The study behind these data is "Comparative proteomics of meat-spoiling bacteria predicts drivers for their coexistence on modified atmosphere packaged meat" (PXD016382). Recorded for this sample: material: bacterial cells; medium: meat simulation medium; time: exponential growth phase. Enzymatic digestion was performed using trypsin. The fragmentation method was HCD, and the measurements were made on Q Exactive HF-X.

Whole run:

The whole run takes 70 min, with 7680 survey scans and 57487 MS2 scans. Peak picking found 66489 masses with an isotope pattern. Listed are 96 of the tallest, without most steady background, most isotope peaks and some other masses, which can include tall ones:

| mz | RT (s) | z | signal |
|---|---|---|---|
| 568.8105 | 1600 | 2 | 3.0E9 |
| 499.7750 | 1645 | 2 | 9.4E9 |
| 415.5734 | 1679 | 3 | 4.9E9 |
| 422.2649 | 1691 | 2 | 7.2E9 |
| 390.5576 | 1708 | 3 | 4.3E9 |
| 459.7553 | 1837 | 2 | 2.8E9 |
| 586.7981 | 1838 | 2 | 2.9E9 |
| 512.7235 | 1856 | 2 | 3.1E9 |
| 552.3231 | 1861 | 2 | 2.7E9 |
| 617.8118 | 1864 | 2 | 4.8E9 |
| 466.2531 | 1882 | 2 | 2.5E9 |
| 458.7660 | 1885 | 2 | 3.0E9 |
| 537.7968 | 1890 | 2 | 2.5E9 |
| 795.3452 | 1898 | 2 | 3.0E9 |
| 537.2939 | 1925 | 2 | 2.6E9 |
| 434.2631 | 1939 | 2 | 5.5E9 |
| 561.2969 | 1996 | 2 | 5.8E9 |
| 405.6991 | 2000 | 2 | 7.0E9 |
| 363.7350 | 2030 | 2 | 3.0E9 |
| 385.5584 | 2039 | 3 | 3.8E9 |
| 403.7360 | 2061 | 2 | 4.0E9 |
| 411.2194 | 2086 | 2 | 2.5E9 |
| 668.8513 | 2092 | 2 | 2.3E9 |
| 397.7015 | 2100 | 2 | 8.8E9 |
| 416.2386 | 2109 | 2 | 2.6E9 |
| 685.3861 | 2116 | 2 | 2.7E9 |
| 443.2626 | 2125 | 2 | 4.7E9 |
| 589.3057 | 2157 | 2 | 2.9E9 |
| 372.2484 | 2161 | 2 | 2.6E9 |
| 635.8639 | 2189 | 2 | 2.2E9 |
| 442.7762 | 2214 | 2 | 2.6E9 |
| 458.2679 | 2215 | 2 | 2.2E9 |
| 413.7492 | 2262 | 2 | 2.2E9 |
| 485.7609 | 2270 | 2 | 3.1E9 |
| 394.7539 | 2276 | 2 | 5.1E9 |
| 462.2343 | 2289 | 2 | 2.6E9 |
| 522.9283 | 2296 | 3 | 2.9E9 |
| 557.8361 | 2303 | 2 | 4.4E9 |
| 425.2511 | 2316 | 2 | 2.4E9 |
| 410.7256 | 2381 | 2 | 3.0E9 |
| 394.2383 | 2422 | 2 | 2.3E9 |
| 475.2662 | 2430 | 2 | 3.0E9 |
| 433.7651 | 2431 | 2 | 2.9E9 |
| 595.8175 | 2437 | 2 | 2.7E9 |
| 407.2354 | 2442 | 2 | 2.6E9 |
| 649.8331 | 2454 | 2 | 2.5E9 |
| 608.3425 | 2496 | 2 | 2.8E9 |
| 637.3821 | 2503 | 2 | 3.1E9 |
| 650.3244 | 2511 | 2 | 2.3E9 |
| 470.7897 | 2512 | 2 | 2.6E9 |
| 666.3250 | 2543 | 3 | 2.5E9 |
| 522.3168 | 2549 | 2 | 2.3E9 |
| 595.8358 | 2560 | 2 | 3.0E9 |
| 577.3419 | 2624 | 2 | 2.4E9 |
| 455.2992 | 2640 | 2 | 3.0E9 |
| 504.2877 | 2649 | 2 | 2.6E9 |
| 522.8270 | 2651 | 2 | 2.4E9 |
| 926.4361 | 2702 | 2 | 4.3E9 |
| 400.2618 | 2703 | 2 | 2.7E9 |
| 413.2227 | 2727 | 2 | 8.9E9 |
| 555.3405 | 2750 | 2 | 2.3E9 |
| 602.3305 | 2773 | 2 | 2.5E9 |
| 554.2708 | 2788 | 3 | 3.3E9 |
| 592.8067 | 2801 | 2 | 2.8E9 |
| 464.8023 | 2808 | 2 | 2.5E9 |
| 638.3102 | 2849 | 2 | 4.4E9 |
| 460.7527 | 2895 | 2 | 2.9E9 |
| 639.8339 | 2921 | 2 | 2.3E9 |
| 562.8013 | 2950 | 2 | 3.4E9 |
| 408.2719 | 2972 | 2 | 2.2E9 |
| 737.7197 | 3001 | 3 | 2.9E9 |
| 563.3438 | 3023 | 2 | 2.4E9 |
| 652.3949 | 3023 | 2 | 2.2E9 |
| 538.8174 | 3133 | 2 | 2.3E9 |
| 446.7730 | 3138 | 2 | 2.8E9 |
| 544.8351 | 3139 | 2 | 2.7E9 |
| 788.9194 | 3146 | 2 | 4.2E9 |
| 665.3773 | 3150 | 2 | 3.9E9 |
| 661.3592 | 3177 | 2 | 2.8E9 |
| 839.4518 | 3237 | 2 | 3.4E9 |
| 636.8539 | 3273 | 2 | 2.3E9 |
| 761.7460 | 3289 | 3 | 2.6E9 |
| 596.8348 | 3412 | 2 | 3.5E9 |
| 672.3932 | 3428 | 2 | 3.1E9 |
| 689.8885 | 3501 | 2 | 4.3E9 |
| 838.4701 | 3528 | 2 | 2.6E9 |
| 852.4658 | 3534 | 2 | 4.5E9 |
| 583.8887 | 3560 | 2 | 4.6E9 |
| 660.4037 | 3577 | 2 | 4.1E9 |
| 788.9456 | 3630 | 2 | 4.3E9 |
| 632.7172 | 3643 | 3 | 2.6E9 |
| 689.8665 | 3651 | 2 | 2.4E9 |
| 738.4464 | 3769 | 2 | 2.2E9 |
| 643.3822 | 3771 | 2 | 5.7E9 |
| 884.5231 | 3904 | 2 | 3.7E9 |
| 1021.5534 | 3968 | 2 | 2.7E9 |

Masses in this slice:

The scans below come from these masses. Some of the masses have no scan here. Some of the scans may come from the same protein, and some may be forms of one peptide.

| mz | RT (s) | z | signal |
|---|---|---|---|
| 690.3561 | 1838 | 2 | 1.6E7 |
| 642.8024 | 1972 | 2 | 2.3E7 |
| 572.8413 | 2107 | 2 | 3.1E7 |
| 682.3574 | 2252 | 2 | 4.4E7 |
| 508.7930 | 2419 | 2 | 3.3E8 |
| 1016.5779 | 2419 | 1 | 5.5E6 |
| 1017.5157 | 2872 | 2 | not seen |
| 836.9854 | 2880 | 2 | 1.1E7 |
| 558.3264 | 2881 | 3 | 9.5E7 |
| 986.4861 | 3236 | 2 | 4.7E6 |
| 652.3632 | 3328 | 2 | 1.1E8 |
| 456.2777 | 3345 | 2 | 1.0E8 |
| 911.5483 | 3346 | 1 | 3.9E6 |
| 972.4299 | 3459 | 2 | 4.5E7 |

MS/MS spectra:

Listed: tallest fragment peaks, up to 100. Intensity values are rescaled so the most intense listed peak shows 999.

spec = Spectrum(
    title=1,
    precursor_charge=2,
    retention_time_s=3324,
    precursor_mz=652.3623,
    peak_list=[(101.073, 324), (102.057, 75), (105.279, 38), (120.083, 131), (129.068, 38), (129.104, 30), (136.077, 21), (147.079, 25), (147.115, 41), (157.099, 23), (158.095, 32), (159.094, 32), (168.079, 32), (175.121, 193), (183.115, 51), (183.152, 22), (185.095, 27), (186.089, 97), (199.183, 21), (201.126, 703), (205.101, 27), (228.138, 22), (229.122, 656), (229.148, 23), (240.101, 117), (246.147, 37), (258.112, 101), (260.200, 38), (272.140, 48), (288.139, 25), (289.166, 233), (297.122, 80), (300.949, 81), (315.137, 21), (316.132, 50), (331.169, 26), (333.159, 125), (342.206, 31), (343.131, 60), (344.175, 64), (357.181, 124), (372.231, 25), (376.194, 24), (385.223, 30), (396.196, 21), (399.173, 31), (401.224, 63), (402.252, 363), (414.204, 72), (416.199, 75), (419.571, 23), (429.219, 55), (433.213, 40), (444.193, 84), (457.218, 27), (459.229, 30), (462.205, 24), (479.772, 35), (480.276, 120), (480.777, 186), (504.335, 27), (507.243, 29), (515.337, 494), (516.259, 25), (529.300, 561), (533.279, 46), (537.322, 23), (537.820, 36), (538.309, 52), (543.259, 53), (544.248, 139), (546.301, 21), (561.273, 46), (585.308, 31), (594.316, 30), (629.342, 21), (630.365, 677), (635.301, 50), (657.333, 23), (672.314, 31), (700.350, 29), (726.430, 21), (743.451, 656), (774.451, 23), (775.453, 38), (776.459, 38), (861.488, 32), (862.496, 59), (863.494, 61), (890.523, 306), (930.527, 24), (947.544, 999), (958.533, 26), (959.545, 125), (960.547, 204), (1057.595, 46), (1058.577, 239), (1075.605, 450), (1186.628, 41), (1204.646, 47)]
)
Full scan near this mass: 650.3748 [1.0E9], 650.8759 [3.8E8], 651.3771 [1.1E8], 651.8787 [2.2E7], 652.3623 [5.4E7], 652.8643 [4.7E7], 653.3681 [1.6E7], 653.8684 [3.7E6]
Peaks accounted for:
  175.121 y1
  289.166 y2
  402.252 y3
  515.337 y4
  630.365 y5
  743.451 y6
  372.231 y6++
  890.523 y7
  947.544 y8
  1075.605 y9
  538.309 y9++
  1204.646 y10
  229.122 b2
  357.181 b3
  414.204 b4
  561.273 b5
  158.095 y1-NH3
  272.140 y2-NH3
  385.223 y3-NH3
  726.430 y6-NH3
  1057.595 y9-H2O
  1058.577 y9-NH3
  529.300 y9-H2O++
  1186.628 y10-H2O
  594.316 y10-NH3++
  396.196 b4-H2O
  543.259 b5-H2O
  544.248 b5-NH3
  657.333 b6-NH3
  201.126 a2
  533.279 a5
  186.089 internal QG
  205.101 internal GF
  228.138 internal IN
  240.101 internal EQ-H2O
  258.112 internal EQ
  297.122 internal EQG-H2O
  315.137 internal EQG
  333.159 internal QGF
  342.206 internal LDI
  376.194 internal FLD
  433.213 internal GFLD
  462.205 internal EQGF
  101.073 imm. Q
  102.057 imm. E
  120.083 imm. F
Top candidate: VEQGFLDIINR (0.99)
Protein: phosphoglycerate mutase (2,3-diphosphoglycerate-dependent) (CNY62_04110, A0A1D2LUP8)

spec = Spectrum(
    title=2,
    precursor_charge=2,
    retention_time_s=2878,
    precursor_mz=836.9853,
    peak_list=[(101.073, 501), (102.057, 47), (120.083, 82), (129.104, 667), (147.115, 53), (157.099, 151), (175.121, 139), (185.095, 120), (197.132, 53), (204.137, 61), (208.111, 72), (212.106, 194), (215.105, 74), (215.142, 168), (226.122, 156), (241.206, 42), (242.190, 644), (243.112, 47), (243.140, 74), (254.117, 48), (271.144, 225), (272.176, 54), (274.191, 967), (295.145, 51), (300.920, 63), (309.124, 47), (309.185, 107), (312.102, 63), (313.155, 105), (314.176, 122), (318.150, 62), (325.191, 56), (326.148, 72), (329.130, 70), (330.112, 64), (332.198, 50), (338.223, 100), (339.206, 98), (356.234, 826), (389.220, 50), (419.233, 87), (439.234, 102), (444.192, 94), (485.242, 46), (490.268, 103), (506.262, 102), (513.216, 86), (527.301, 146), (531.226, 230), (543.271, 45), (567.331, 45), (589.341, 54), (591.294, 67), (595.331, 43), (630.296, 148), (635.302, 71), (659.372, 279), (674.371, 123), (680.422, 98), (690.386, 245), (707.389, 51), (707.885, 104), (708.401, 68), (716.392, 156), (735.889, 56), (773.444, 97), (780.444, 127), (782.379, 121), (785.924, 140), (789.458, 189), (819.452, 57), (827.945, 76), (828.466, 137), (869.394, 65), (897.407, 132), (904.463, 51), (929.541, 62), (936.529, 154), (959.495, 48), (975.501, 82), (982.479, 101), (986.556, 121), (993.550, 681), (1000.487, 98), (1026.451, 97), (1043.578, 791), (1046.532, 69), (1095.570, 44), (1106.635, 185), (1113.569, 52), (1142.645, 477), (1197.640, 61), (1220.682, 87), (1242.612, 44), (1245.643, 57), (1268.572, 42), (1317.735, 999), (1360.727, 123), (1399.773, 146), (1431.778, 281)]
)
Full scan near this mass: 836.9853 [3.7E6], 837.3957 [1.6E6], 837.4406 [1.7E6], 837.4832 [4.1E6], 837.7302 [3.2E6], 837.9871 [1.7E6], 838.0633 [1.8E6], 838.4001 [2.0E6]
Peaks accounted for:
  175.121 y1
  274.191 y2
  389.220 y3
  490.268 y4
  589.341 y5
  690.386 y6
  789.458 y7
  936.529 y8
  993.550 y9
  1106.635 y10
  1220.682 y11
  1317.735 y12
  659.372 y12++
  1431.778 y13
  716.392 y13++
  780.444 y14++
  242.190 b2
  356.234 b3
  567.331 b5
  680.422 b6
  1399.773 b13
  707.389 y13-H2O++
  707.885 y13-NH3++
  338.223 b3-H2O
  339.206 b3-NH3
  828.466 parent-NH3++
  212.106 internal NP
  215.105 internal DV
  325.191 internal PNL
  326.148 internal NPN
  439.234 internal NPNL
  120.083 imm. F
Top candidate: LKNPNLGFVTVTDVR (0.99)
Protein: Ribosome-binding factor A (rbfA, A0A1D2K5S2)

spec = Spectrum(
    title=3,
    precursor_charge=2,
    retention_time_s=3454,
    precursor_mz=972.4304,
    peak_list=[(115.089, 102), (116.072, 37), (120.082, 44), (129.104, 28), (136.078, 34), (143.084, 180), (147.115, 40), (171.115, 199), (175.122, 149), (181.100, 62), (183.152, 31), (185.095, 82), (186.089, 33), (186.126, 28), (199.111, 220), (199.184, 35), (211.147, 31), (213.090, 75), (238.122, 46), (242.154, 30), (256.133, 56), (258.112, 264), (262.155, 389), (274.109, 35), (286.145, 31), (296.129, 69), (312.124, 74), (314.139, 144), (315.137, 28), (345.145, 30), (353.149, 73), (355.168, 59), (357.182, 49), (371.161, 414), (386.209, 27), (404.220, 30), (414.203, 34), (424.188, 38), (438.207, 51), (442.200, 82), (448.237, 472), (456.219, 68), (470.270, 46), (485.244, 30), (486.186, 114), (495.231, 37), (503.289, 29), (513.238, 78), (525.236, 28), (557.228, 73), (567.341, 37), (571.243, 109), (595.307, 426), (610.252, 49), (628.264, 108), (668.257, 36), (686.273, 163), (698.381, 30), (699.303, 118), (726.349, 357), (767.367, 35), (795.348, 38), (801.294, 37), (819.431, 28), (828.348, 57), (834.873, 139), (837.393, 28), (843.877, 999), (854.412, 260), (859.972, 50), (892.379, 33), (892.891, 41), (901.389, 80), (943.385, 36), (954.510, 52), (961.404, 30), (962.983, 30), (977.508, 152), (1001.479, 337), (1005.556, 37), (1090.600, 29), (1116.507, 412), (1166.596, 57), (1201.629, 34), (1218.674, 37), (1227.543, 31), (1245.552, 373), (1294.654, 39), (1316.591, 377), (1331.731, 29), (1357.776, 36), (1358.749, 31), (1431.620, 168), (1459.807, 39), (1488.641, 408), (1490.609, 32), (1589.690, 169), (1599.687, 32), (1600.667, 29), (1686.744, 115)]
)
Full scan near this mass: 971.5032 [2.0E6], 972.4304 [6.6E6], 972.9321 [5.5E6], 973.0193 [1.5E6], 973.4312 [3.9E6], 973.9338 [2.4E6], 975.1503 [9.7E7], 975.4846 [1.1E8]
Peaks accounted for:
  175.122 y1
  262.155 y2
  448.237 y3
  595.307 y4
  726.349 y5
  854.412 y6
  1001.479 y7
  1116.507 y8
  1245.552 y9
  1316.591 y10
  1431.620 y11
  1488.641 y12
  1589.690 y13
  795.348 y13++
  1686.744 y14
  843.877 y14++
  901.389 y15++
  143.084 b2
  258.112 b3
  355.168 b4
  456.219 b5
  513.238 b6
  628.264 b7
  699.303 b8
  828.348 b9
  943.385 b10
  1227.543 y9-H2O
  834.873 y14-H2O++
  892.379 y15-H2O++
  438.207 b5-H2O
  495.231 b6-H2O
  610.252 b7-H2O
  115.089 a2
  485.244 a6
  171.115 internal PT-CO
  181.100 internal PT-H2O
  185.095 internal DP-CO
  199.111 internal PT
  213.090 internal DP
  238.122 internal PTG-H2O
  256.133 internal PTG
  274.109 internal TGD
  296.129 internal DPT-H2O
  314.139 internal DPT
  345.145 internal TGDA
  371.161 internal DPTG
  442.200 internal PTGDA
  571.243 internal PTGDAE
  120.082 imm. F
Top candidate: AADPTGDAEDFQMFWSR (0.99)
Protein: phosphoglycerate mutase (2,3-diphosphoglycerate-dependent) (CNY62_04110, A0A1D2LUP8)

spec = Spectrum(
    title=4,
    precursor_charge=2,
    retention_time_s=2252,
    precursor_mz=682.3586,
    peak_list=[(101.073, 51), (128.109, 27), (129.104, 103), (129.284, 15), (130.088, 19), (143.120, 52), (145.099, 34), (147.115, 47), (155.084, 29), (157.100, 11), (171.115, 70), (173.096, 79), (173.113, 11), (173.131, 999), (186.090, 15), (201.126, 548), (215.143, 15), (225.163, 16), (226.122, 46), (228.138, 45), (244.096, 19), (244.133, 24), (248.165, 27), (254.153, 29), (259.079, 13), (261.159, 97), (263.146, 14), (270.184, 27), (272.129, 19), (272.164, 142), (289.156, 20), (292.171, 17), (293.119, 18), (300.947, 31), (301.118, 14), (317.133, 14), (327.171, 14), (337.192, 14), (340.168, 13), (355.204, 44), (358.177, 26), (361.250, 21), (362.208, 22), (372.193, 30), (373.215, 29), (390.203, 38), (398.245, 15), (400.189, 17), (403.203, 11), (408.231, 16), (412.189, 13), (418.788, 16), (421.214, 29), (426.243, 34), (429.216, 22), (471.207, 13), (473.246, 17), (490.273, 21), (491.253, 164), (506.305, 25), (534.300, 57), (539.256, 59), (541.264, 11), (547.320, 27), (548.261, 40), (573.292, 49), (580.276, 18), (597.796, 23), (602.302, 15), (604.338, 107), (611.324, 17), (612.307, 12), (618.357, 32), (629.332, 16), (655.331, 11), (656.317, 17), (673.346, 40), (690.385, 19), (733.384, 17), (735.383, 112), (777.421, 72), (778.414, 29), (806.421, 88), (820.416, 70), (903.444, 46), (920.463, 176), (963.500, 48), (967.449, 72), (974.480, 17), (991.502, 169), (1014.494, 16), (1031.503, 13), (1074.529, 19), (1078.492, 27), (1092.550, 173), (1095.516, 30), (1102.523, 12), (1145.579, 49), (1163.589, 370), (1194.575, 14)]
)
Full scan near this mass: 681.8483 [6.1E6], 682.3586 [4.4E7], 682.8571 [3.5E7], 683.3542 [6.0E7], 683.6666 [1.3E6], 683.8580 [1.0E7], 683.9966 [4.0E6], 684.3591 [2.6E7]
Peaks accounted for:
  147.115 y1
  261.159 y2
  390.203 y3
  491.253 y4
  604.338 y5
  735.383 y6
  806.421 y7
  920.463 y8
  991.502 y9
  1092.550 y10
  1163.589 y11
  201.126 b2
  272.164 b3
  373.215 b4
  629.332 b7
  129.104 y1-H2O
  130.088 y1-NH3
  244.133 y2-NH3
  372.193 y3-H2O
  473.246 y4-H2O
  903.444 y8-NH3
  974.480 y9-NH3
  1145.579 y11-H2O
  573.292 y11-H2O++
  254.153 b3-H2O
  355.204 b4-H2O
  426.243 b5-H2O
  541.264 b6-NH3
  611.324 b7-H2O
  612.307 b7-NH3
  173.131 a2
  673.346 parent-H2O++
  145.099 internal AT-CO
  155.084 internal AT-H2O
  173.096 internal AT
  186.090 internal AN
  215.143 internal LT
  244.096 internal EN
  317.133 internal NAM
  358.177 internal ATAN
Top candidate: TVATANAMLTENK (0.99)
Protein: phosphoglycerate mutase (2,3-diphosphoglycerate-dependent) (CNY62_04110, A0A1D2LUP8)
Looks chimeric with: GLVQM(+15.99)SDAGELTK (2+, m/z 682.85): b2 171.115, y2 248.165, b3 270.184, y3 361.250, b4 398.245, y5 547.320, y6 618.357, y7 733.384, y8 820.416, y9 967.449, y10 1095.516

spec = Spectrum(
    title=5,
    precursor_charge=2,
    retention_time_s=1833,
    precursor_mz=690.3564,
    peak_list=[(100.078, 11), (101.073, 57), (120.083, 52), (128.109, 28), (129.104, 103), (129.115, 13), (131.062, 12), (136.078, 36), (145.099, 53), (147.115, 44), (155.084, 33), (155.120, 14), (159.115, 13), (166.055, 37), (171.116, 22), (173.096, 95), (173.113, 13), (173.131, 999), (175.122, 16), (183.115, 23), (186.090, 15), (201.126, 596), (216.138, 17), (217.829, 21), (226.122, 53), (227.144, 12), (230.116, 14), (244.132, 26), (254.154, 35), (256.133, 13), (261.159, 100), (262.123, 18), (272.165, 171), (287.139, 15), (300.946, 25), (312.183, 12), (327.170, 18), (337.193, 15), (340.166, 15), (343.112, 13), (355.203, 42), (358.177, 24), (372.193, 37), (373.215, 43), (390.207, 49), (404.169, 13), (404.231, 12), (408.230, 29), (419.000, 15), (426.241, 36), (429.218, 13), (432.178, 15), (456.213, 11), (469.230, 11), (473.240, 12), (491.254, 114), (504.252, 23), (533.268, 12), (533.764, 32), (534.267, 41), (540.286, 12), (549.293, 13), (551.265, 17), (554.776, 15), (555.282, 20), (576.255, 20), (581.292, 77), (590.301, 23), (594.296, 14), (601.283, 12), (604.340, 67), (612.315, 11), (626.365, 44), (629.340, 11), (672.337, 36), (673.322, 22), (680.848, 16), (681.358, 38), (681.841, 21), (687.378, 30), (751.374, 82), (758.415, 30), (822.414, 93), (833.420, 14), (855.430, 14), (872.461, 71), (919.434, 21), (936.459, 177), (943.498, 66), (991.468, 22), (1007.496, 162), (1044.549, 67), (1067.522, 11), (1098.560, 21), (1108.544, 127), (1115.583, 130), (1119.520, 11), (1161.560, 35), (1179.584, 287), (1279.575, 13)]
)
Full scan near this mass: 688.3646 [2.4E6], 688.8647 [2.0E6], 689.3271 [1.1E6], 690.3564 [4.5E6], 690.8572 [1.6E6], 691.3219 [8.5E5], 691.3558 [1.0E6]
Compared with scan 4, the neutral mass is about 16.00 Da heavier. The peaks in common include scan 4's b3, b4, b7, y1, y2, y3, y4 and y5. Moved by the same mass: that scan's y6 to 751.374, y7 to 822.414, y8 to 936.459, y9 to 1007.496, y10 to 1108.544.
Peaks accounted for:
  147.115 y1
  261.159 y2
  390.207 y3
  491.254 y4
  604.340 y5
  751.374 y6
  822.414 y7
  936.459 y8
  1007.496 y9
  504.252 y9++
  1108.544 y10
  554.776 y10++
  1179.584 y11
  590.301 y11++
  201.126 b2
  272.165 b3
  373.215 b4
  629.340 b7
  129.104 y1-H2O
  244.132 y2-NH3
  372.193 y3-H2O
  473.240 y4-H2O
  687.378 y6-CH4SO
  758.415 y7-CH4SO
  872.461 y8-CH4SO
  919.434 y8-NH3
  943.498 y9-CH4SO
  1044.549 y10-CH4SO
  1115.583 y11-CH4SO
  581.292 y11-H2O++
  183.115 b2-H2O
  254.154 b3-H2O
  355.203 b4-H2O
  426.241 b5-H2O
  540.286 b6-H2O
  173.131 a2
  681.841 parent-NH3++
  145.099 internal AT-CO
  155.084 internal AT-H2O
  171.116 internal VA
  173.096 internal AT
  186.090 internal AN
  287.139 internal TAN
  358.177 internal ATAN
  555.282 y10++ isotope
Top candidate: TVATANAM(+15.99)LTENK (0.99)
Protein: phosphoglycerate mutase (2,3-diphosphoglycerate-dependent) (CNY62_04110, A0A1D2LUP8)

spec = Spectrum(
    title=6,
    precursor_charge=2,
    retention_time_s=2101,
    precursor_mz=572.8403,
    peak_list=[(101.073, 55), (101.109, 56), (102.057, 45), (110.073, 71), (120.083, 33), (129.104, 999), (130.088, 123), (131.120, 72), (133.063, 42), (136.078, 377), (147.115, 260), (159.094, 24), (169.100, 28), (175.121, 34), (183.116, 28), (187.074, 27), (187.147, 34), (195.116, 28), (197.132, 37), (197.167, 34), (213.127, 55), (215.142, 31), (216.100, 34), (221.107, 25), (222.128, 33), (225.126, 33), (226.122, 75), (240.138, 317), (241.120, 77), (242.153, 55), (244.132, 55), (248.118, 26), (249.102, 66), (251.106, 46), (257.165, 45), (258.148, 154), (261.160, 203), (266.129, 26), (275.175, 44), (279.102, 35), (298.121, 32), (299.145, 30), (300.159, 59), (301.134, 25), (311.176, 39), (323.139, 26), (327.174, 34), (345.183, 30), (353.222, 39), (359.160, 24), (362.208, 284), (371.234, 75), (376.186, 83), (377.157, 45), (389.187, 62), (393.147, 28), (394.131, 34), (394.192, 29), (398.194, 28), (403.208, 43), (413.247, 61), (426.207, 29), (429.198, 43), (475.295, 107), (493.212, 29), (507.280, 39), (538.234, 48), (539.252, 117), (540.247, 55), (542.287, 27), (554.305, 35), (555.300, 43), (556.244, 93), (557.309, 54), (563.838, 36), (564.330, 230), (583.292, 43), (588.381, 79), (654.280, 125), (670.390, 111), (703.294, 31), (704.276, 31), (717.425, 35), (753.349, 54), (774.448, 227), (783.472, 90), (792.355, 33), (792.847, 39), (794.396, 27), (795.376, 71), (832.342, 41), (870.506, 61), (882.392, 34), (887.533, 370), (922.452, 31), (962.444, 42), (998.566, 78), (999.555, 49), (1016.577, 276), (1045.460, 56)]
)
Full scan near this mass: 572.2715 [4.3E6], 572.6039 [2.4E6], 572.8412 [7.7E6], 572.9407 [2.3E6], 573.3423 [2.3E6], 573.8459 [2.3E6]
Peaks accounted for:
  147.115 y1
  275.175 y2
  362.208 y3
  475.295 y4
  588.381 y5
  717.425 y6
  774.448 y7
  887.533 y8
  1016.577 y9
  258.148 b2
  371.234 b3
  670.390 b6
  783.472 b7
  870.506 b8
  998.566 b9
  129.104 y1-H2O
  130.088 y1-NH3
  257.165 y2-H2O
  345.183 y3-NH3
  999.555 y9-NH3
  240.138 b2-H2O
  241.120 b2-NH3
  353.222 b3-H2O
  101.109 a1
  563.838 parent-H2O++
  564.330 parent-NH3++
  187.074 internal GE
  216.100 internal SQ
  300.159 internal ELG
  413.247 internal LGEI
  101.073 imm. Q
  102.057 imm. E
Top candidate: KELGEIISQK (0.99)
Protein: Ribosome-binding factor A (rbfA, A0A1D2K5S2)
Looks chimeric with: IQQHYYEVDYDNK (3+, m/z 572.27): b2 242.153, y2 261.160, y3 376.186, y4 539.252, y5 654.280, y6 753.349, y7 882.392, b7 962.444, y8 1045.460

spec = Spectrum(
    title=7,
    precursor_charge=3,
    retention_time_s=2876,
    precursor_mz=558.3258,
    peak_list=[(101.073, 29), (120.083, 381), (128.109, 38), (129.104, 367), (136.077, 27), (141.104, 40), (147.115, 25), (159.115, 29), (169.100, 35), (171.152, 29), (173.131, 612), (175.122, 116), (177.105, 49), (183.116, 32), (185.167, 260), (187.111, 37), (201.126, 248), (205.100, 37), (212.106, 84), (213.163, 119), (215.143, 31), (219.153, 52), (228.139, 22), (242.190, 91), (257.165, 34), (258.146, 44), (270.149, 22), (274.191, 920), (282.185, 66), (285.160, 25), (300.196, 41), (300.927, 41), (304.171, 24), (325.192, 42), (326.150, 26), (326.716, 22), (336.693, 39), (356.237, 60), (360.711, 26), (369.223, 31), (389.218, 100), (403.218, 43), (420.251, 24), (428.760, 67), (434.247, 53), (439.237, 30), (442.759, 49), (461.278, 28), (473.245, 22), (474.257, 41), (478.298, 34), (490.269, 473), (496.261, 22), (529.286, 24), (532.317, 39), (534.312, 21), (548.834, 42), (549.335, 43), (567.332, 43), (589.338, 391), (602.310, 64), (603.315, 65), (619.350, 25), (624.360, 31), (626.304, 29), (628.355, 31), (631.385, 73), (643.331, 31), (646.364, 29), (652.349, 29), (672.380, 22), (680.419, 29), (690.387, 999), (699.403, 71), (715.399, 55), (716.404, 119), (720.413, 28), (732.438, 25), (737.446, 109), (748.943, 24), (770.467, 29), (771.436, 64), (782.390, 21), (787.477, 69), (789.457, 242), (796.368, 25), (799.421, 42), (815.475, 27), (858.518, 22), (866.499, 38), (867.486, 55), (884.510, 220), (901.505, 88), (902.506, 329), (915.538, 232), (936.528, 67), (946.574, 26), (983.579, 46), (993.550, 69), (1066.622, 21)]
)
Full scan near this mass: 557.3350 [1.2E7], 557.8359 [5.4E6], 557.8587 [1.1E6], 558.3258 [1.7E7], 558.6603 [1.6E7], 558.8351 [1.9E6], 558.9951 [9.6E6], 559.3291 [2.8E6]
Same neutral mass as scan 2, in a different charge state and at about the same time. The peaks in common include scan 2's y2, y3, y4, y5, y6, y7, y8 and y9.
Peaks accounted for:
  175.122 y1
  274.191 y2
  389.218 y3
  490.269 y4
  589.338 y5
  690.387 y6
  789.457 y7
  936.528 y8
  993.550 y9
  242.190 b2
  356.237 b3
  567.332 b5
  680.419 b6
  737.446 b7
  369.223 b7++
  884.510 b8
  442.759 b8++
  983.579 b9
  257.165 y2-NH3
  473.245 y4-NH3
  672.380 y6-H2O
  336.693 y6-H2O++
  720.413 b7-NH3
  360.711 b7-NH3++
  866.499 b8-H2O
  867.486 b8-NH3
  434.247 b8-NH3++
  1066.622 b10-H2O
  173.131 internal VT-CO
  177.105 internal GF-CO
  183.116 internal VT-H2O
  201.126 internal VT
  205.100 internal GF
  212.106 internal NP
  228.139 internal NL
  282.185 internal VTV-H2O
  285.160 internal NLG
  300.196 internal VTV
  304.171 internal GFV
  325.192 internal PNL
  326.150 internal NPN
  439.237 internal NPNL
  529.286 internal PNLGF
  628.355 internal PNLGFV
  120.083 imm. F
Top candidate: LKNPNLGFVTVTDVR (0.99)
Protein: Ribosome-binding factor A (rbfA, A0A1D2K5S2)

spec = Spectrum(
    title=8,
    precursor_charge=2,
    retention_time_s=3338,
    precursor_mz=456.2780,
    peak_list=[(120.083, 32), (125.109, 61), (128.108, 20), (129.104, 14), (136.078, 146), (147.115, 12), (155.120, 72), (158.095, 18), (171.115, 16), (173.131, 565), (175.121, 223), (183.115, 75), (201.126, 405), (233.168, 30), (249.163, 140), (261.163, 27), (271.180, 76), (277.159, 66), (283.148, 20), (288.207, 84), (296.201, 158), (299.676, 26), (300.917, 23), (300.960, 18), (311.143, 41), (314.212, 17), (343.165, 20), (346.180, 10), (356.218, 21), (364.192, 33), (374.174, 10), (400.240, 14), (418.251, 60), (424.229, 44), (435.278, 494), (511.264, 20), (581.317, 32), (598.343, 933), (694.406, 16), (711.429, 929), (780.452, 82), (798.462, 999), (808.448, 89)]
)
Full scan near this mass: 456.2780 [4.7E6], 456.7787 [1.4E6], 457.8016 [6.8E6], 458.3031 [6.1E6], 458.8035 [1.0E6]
Peaks accounted for:
  175.121 y1
  288.207 y2
  435.278 y3
  598.343 y4
  299.676 y4++
  711.429 y5
  356.218 y5++
  798.462 y6
  201.126 b2
  314.212 b3
  158.095 y1-NH3
  271.180 y2-NH3
  418.251 y3-NH3
  581.317 y4-NH3
  694.406 y5-NH3
  780.452 y6-H2O
  183.115 b2-H2O
  296.201 b3-H2O
  173.131 a2
  233.168 internal FI-CO
  249.163 internal LY-CO
  261.163 internal FI
  277.159 internal LY
  283.148 internal YF-CO
  311.143 internal YF
  346.180 internal SLY-H2O
  364.192 internal SLY
  424.229 internal LYF
  511.264 internal SLYF
  120.083 imm. F
  136.078 imm. Y
Top candidate: LSLYFIR (0.99)
Protein: phosphoglycerate mutase (2,3-diphosphoglycerate-dependent) (CNY62_04110, A0A1D2LUP8)

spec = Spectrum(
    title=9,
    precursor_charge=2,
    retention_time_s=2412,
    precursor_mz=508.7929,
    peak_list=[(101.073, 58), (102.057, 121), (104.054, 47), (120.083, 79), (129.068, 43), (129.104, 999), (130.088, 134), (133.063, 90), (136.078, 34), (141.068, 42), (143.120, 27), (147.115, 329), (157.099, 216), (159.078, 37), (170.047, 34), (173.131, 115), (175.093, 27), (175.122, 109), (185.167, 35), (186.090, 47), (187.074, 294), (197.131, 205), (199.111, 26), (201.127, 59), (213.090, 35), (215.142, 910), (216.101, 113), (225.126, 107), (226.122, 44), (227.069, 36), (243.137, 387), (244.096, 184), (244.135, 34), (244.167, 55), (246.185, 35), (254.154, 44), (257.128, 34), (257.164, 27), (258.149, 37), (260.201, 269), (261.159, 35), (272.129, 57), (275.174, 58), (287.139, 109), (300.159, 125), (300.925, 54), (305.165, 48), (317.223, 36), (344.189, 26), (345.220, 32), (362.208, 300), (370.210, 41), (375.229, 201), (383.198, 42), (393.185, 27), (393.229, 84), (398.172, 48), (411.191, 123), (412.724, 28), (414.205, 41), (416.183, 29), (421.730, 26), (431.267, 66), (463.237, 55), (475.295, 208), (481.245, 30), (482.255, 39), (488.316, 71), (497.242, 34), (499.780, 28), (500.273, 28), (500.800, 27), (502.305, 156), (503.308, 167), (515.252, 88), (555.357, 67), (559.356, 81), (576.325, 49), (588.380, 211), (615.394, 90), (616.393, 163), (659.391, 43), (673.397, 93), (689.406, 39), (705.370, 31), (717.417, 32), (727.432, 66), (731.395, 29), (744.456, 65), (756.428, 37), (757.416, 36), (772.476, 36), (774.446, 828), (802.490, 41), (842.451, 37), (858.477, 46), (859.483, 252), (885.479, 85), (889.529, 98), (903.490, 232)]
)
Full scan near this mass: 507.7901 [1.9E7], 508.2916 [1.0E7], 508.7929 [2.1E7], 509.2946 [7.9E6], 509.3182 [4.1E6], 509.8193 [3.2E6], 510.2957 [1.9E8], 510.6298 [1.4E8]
Against scan 6, this peptide measures about 128.09 Da lighter. The peaks in common include scan 6's y1, y2, y3, y4, y5, y6 and y7. Moved by the same mass: that scan's b3 to 243.137 (b2 here).
Peaks accounted for:
  147.115 y1
  275.174 y2
  362.208 y3
  475.295 y4
  588.380 y5
  717.417 y6
  774.446 y7
  243.137 b2
  300.159 b3
  129.104 y1-H2O
  130.088 y1-NH3
  257.164 y2-H2O
  258.149 y2-NH3
  756.428 y7-H2O
  757.416 y7-NH3
  225.126 b2-H2O
  411.191 b4-H2O
  102.057 a1
  215.142 a2
  101.073 imm. Q
Top candidate: ELGEIISQK (0.90); or LEGEIISQK (0.10)
Protein: Ribosome-binding factor A (rbfA, A0A1D2K5S2)
Looks chimeric with: GVDQLANAVK (2+, m/z 507.79): b2 157.099, y2 246.185, b3 272.129, y3 317.223, y4 431.267, y5 502.305, y6 615.394, y8 858.477

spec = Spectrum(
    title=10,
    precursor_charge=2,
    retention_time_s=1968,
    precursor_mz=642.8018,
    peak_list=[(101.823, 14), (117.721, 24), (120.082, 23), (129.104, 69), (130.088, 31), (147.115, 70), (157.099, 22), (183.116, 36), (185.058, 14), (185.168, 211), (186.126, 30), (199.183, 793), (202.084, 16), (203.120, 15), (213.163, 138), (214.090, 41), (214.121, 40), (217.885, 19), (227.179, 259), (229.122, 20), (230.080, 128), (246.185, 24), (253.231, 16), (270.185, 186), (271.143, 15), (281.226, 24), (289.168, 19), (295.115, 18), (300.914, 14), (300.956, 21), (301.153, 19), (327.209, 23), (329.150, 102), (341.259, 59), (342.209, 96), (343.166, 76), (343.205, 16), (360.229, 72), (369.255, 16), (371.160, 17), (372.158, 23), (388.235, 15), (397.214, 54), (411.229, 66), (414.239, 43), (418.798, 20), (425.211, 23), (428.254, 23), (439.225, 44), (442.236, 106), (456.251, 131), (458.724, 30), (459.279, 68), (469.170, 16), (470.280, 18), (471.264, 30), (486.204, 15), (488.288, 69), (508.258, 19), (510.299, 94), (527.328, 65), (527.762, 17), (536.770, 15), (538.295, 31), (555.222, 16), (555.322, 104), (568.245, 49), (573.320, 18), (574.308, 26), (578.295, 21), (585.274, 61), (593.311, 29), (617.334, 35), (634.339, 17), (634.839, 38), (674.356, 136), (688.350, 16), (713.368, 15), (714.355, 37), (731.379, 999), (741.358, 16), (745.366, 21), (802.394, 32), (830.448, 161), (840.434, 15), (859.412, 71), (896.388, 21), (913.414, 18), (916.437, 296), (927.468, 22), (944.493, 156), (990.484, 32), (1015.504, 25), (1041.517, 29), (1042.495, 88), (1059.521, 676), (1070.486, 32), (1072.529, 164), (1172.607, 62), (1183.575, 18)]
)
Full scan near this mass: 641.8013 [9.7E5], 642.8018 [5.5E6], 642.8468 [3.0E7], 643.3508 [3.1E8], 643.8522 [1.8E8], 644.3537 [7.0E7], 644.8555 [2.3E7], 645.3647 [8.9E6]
Peaks accounted for: no ion series assigned
Top candidate: unidentified

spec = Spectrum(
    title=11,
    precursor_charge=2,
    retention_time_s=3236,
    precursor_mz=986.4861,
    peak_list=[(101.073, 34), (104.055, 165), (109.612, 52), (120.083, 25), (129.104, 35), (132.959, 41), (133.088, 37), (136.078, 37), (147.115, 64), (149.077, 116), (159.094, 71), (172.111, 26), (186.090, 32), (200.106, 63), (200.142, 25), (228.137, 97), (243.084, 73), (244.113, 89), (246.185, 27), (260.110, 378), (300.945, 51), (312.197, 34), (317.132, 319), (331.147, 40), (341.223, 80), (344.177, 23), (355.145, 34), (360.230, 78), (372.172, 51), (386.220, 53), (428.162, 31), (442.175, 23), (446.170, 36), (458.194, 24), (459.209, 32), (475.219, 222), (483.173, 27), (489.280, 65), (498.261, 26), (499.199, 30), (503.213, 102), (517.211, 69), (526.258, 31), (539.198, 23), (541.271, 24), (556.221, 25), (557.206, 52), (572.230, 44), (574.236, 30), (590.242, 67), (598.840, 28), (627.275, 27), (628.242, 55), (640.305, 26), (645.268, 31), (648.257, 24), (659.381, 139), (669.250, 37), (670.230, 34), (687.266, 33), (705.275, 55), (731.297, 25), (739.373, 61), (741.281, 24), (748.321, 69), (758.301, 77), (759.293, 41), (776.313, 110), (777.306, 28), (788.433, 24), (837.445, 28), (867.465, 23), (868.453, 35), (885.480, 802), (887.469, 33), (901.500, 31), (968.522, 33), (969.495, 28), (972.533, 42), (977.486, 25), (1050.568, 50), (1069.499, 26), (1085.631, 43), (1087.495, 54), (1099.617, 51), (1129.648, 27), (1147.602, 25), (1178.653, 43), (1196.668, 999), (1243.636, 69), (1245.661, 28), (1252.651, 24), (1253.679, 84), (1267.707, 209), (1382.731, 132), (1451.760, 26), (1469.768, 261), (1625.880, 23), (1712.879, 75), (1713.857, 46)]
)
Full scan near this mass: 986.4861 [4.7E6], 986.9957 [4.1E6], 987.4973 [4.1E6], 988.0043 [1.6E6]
Peaks accounted for:
  147.115 y1
  246.185 y2
  360.230 y3
  659.381 y6
  788.433 y7
  885.480 y8
  1099.617 y10
  1196.668 y11
  598.840 y11++
  1267.707 y12
  1382.731 y13
  1469.768 y14
  1712.879 y16
  260.110 b2
  317.132 b3
  503.213 b4
  590.242 b5
  705.275 b6
  776.313 b7
  1087.495 b10
  129.104 y1-H2O
  867.465 y8-H2O
  868.453 y8-NH3
  968.522 y9-H2O
  969.495 y9-NH3
  1178.653 y11-H2O
  1451.760 y14-H2O
  243.084 b2-NH3
  687.266 b6-H2O
  758.301 b7-H2O
  759.293 b7-NH3
  1069.499 b10-H2O
  475.219 a4
  748.321 a7
  977.486 parent-H2O++
  186.090 internal QG
  244.113 internal GW
  312.197 internal PLT
  331.147 internal GWS
  372.172 internal QGW
  446.170 internal GWSD
  526.258 internal PEGLE
  640.305 internal PEGLEN
  101.073 imm. Q
  104.055 imm. M
  159.094 imm. W
Top candidate: MQGWSDAPLTPEGLENVK (0.90)
Protein: phosphoglycerate mutase (2,3-diphosphoglycerate-dependent) (CNY62_04110, A0A1D2LUP8)

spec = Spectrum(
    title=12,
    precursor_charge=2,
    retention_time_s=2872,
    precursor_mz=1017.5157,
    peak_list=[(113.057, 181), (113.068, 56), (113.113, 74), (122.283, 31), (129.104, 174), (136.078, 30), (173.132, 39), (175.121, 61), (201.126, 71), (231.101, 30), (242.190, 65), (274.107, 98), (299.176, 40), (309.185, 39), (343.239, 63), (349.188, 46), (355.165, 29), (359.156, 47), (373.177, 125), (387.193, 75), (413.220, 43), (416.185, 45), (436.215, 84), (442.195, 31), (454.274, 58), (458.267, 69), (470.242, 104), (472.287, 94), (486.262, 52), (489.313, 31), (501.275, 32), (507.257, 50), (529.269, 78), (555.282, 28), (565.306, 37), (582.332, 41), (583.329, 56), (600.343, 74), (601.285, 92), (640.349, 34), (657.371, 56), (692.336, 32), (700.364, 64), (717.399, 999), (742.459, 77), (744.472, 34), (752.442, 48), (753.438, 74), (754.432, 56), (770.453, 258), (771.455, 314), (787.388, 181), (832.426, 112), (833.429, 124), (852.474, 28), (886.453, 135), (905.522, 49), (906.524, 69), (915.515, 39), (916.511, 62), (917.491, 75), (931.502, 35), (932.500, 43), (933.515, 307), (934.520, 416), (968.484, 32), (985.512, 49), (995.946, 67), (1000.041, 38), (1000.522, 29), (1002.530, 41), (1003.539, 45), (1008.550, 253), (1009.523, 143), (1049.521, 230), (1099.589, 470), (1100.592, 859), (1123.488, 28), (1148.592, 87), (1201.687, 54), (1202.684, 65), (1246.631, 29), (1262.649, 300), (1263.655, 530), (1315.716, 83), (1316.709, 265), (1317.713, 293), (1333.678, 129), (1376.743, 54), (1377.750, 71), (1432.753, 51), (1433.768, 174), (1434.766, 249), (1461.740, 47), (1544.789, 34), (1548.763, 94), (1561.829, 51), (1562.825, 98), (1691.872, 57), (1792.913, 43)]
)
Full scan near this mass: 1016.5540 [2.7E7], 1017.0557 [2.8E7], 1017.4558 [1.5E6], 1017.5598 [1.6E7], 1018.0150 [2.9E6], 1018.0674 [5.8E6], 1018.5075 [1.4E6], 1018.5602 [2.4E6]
Peaks accounted for:
  413.220 y3
  470.242 y4
  601.285 y5
  787.388 y7
  886.453 y8
  1049.521 y9
  1148.592 y10
  1333.678 y12
  1461.740 y13
  1548.763 y14
  201.126 b2
  373.177 b4
  486.262 b5
  985.512 b10
  129.104 y1-H2O
  355.165 b4-H2O
  555.282 b6-H2O
  968.484 b10-NH3
  173.132 a2
  458.267 a5
  136.078 imm. Y
Top candidate: VTGDLSQANVYVSVMGHEK (0.90)
Protein: Ribosome-binding factor A (rbfA, A0A1D2K5S2)
Looks chimeric with: KLTEQGIYPAVDPLASSSR (2+, m/z 1016.56): y1 175.121, b2 242.190, b3 343.239, y3 349.188, y5 507.257, b5 600.343, y7 717.399, b7 770.453, y8 832.426, y9 931.502, b8 933.515, y10 1002.530, y11 1099.589, y12 1262.649, b12 1315.716, y14 1432.753

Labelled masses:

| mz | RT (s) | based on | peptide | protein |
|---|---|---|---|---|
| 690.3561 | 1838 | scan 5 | TVATANAM(+15.99)LTENK | phosphoglycerate mutase (2,3-diphosphoglycerate-dependent) (A0A1D2LUP8) |
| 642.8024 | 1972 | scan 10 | no label | - |
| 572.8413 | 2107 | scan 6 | KELGEIISQK | rbfA |
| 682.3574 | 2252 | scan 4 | TVATANAMLTENK | phosphoglycerate mutase (2,3-diphosphoglycerate-dependent) (A0A1D2LUP8) |
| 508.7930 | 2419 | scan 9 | ELGEIISQK | rbfA |
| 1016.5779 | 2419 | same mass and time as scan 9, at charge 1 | ELGEIISQK | rbfA |
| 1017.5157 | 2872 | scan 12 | VTGDLSQANVYVSVMGHEK | rbfA |
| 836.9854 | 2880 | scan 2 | LKNPNLGFVTVTDVR | rbfA |
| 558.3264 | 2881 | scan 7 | LKNPNLGFVTVTDVR | rbfA |
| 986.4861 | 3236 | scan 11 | MQGWSDAPLTPEGLENVK | phosphoglycerate mutase (2,3-diphosphoglycerate-dependent) (A0A1D2LUP8) |
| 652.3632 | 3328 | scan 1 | VEQGFLDIINR | phosphoglycerate mutase (2,3-diphosphoglycerate-dependent) (A0A1D2LUP8) |
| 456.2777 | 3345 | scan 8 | LSLYFIR | phosphoglycerate mutase (2,3-diphosphoglycerate-dependent) (A0A1D2LUP8) |
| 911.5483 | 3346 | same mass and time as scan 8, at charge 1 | LSLYFIR | phosphoglycerate mutase (2,3-diphosphoglycerate-dependent) (A0A1D2LUP8) |
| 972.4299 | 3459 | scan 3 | AADPTGDAEDFQMFWSR | phosphoglycerate mutase (2,3-diphosphoglycerate-dependent) (A0A1D2LUP8) |

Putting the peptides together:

- Scans 1, 3, 4, 5, 8 and 11: 5 peptides of phosphoglycerate mutase (2,3-diphosphoglycerate-dependent) (CNY62_04110, A0A1D2LUP8). These scans cover residues 5-11, 23-40, 62-74 and 134-161 of its 223 residues.
- Scans 2, 6, 7, 9 and 12: 4 peptides of Ribosome-binding factor A (rbfA, A0A1D2K5S2). These scans cover residues 15-58 of its 115 residues.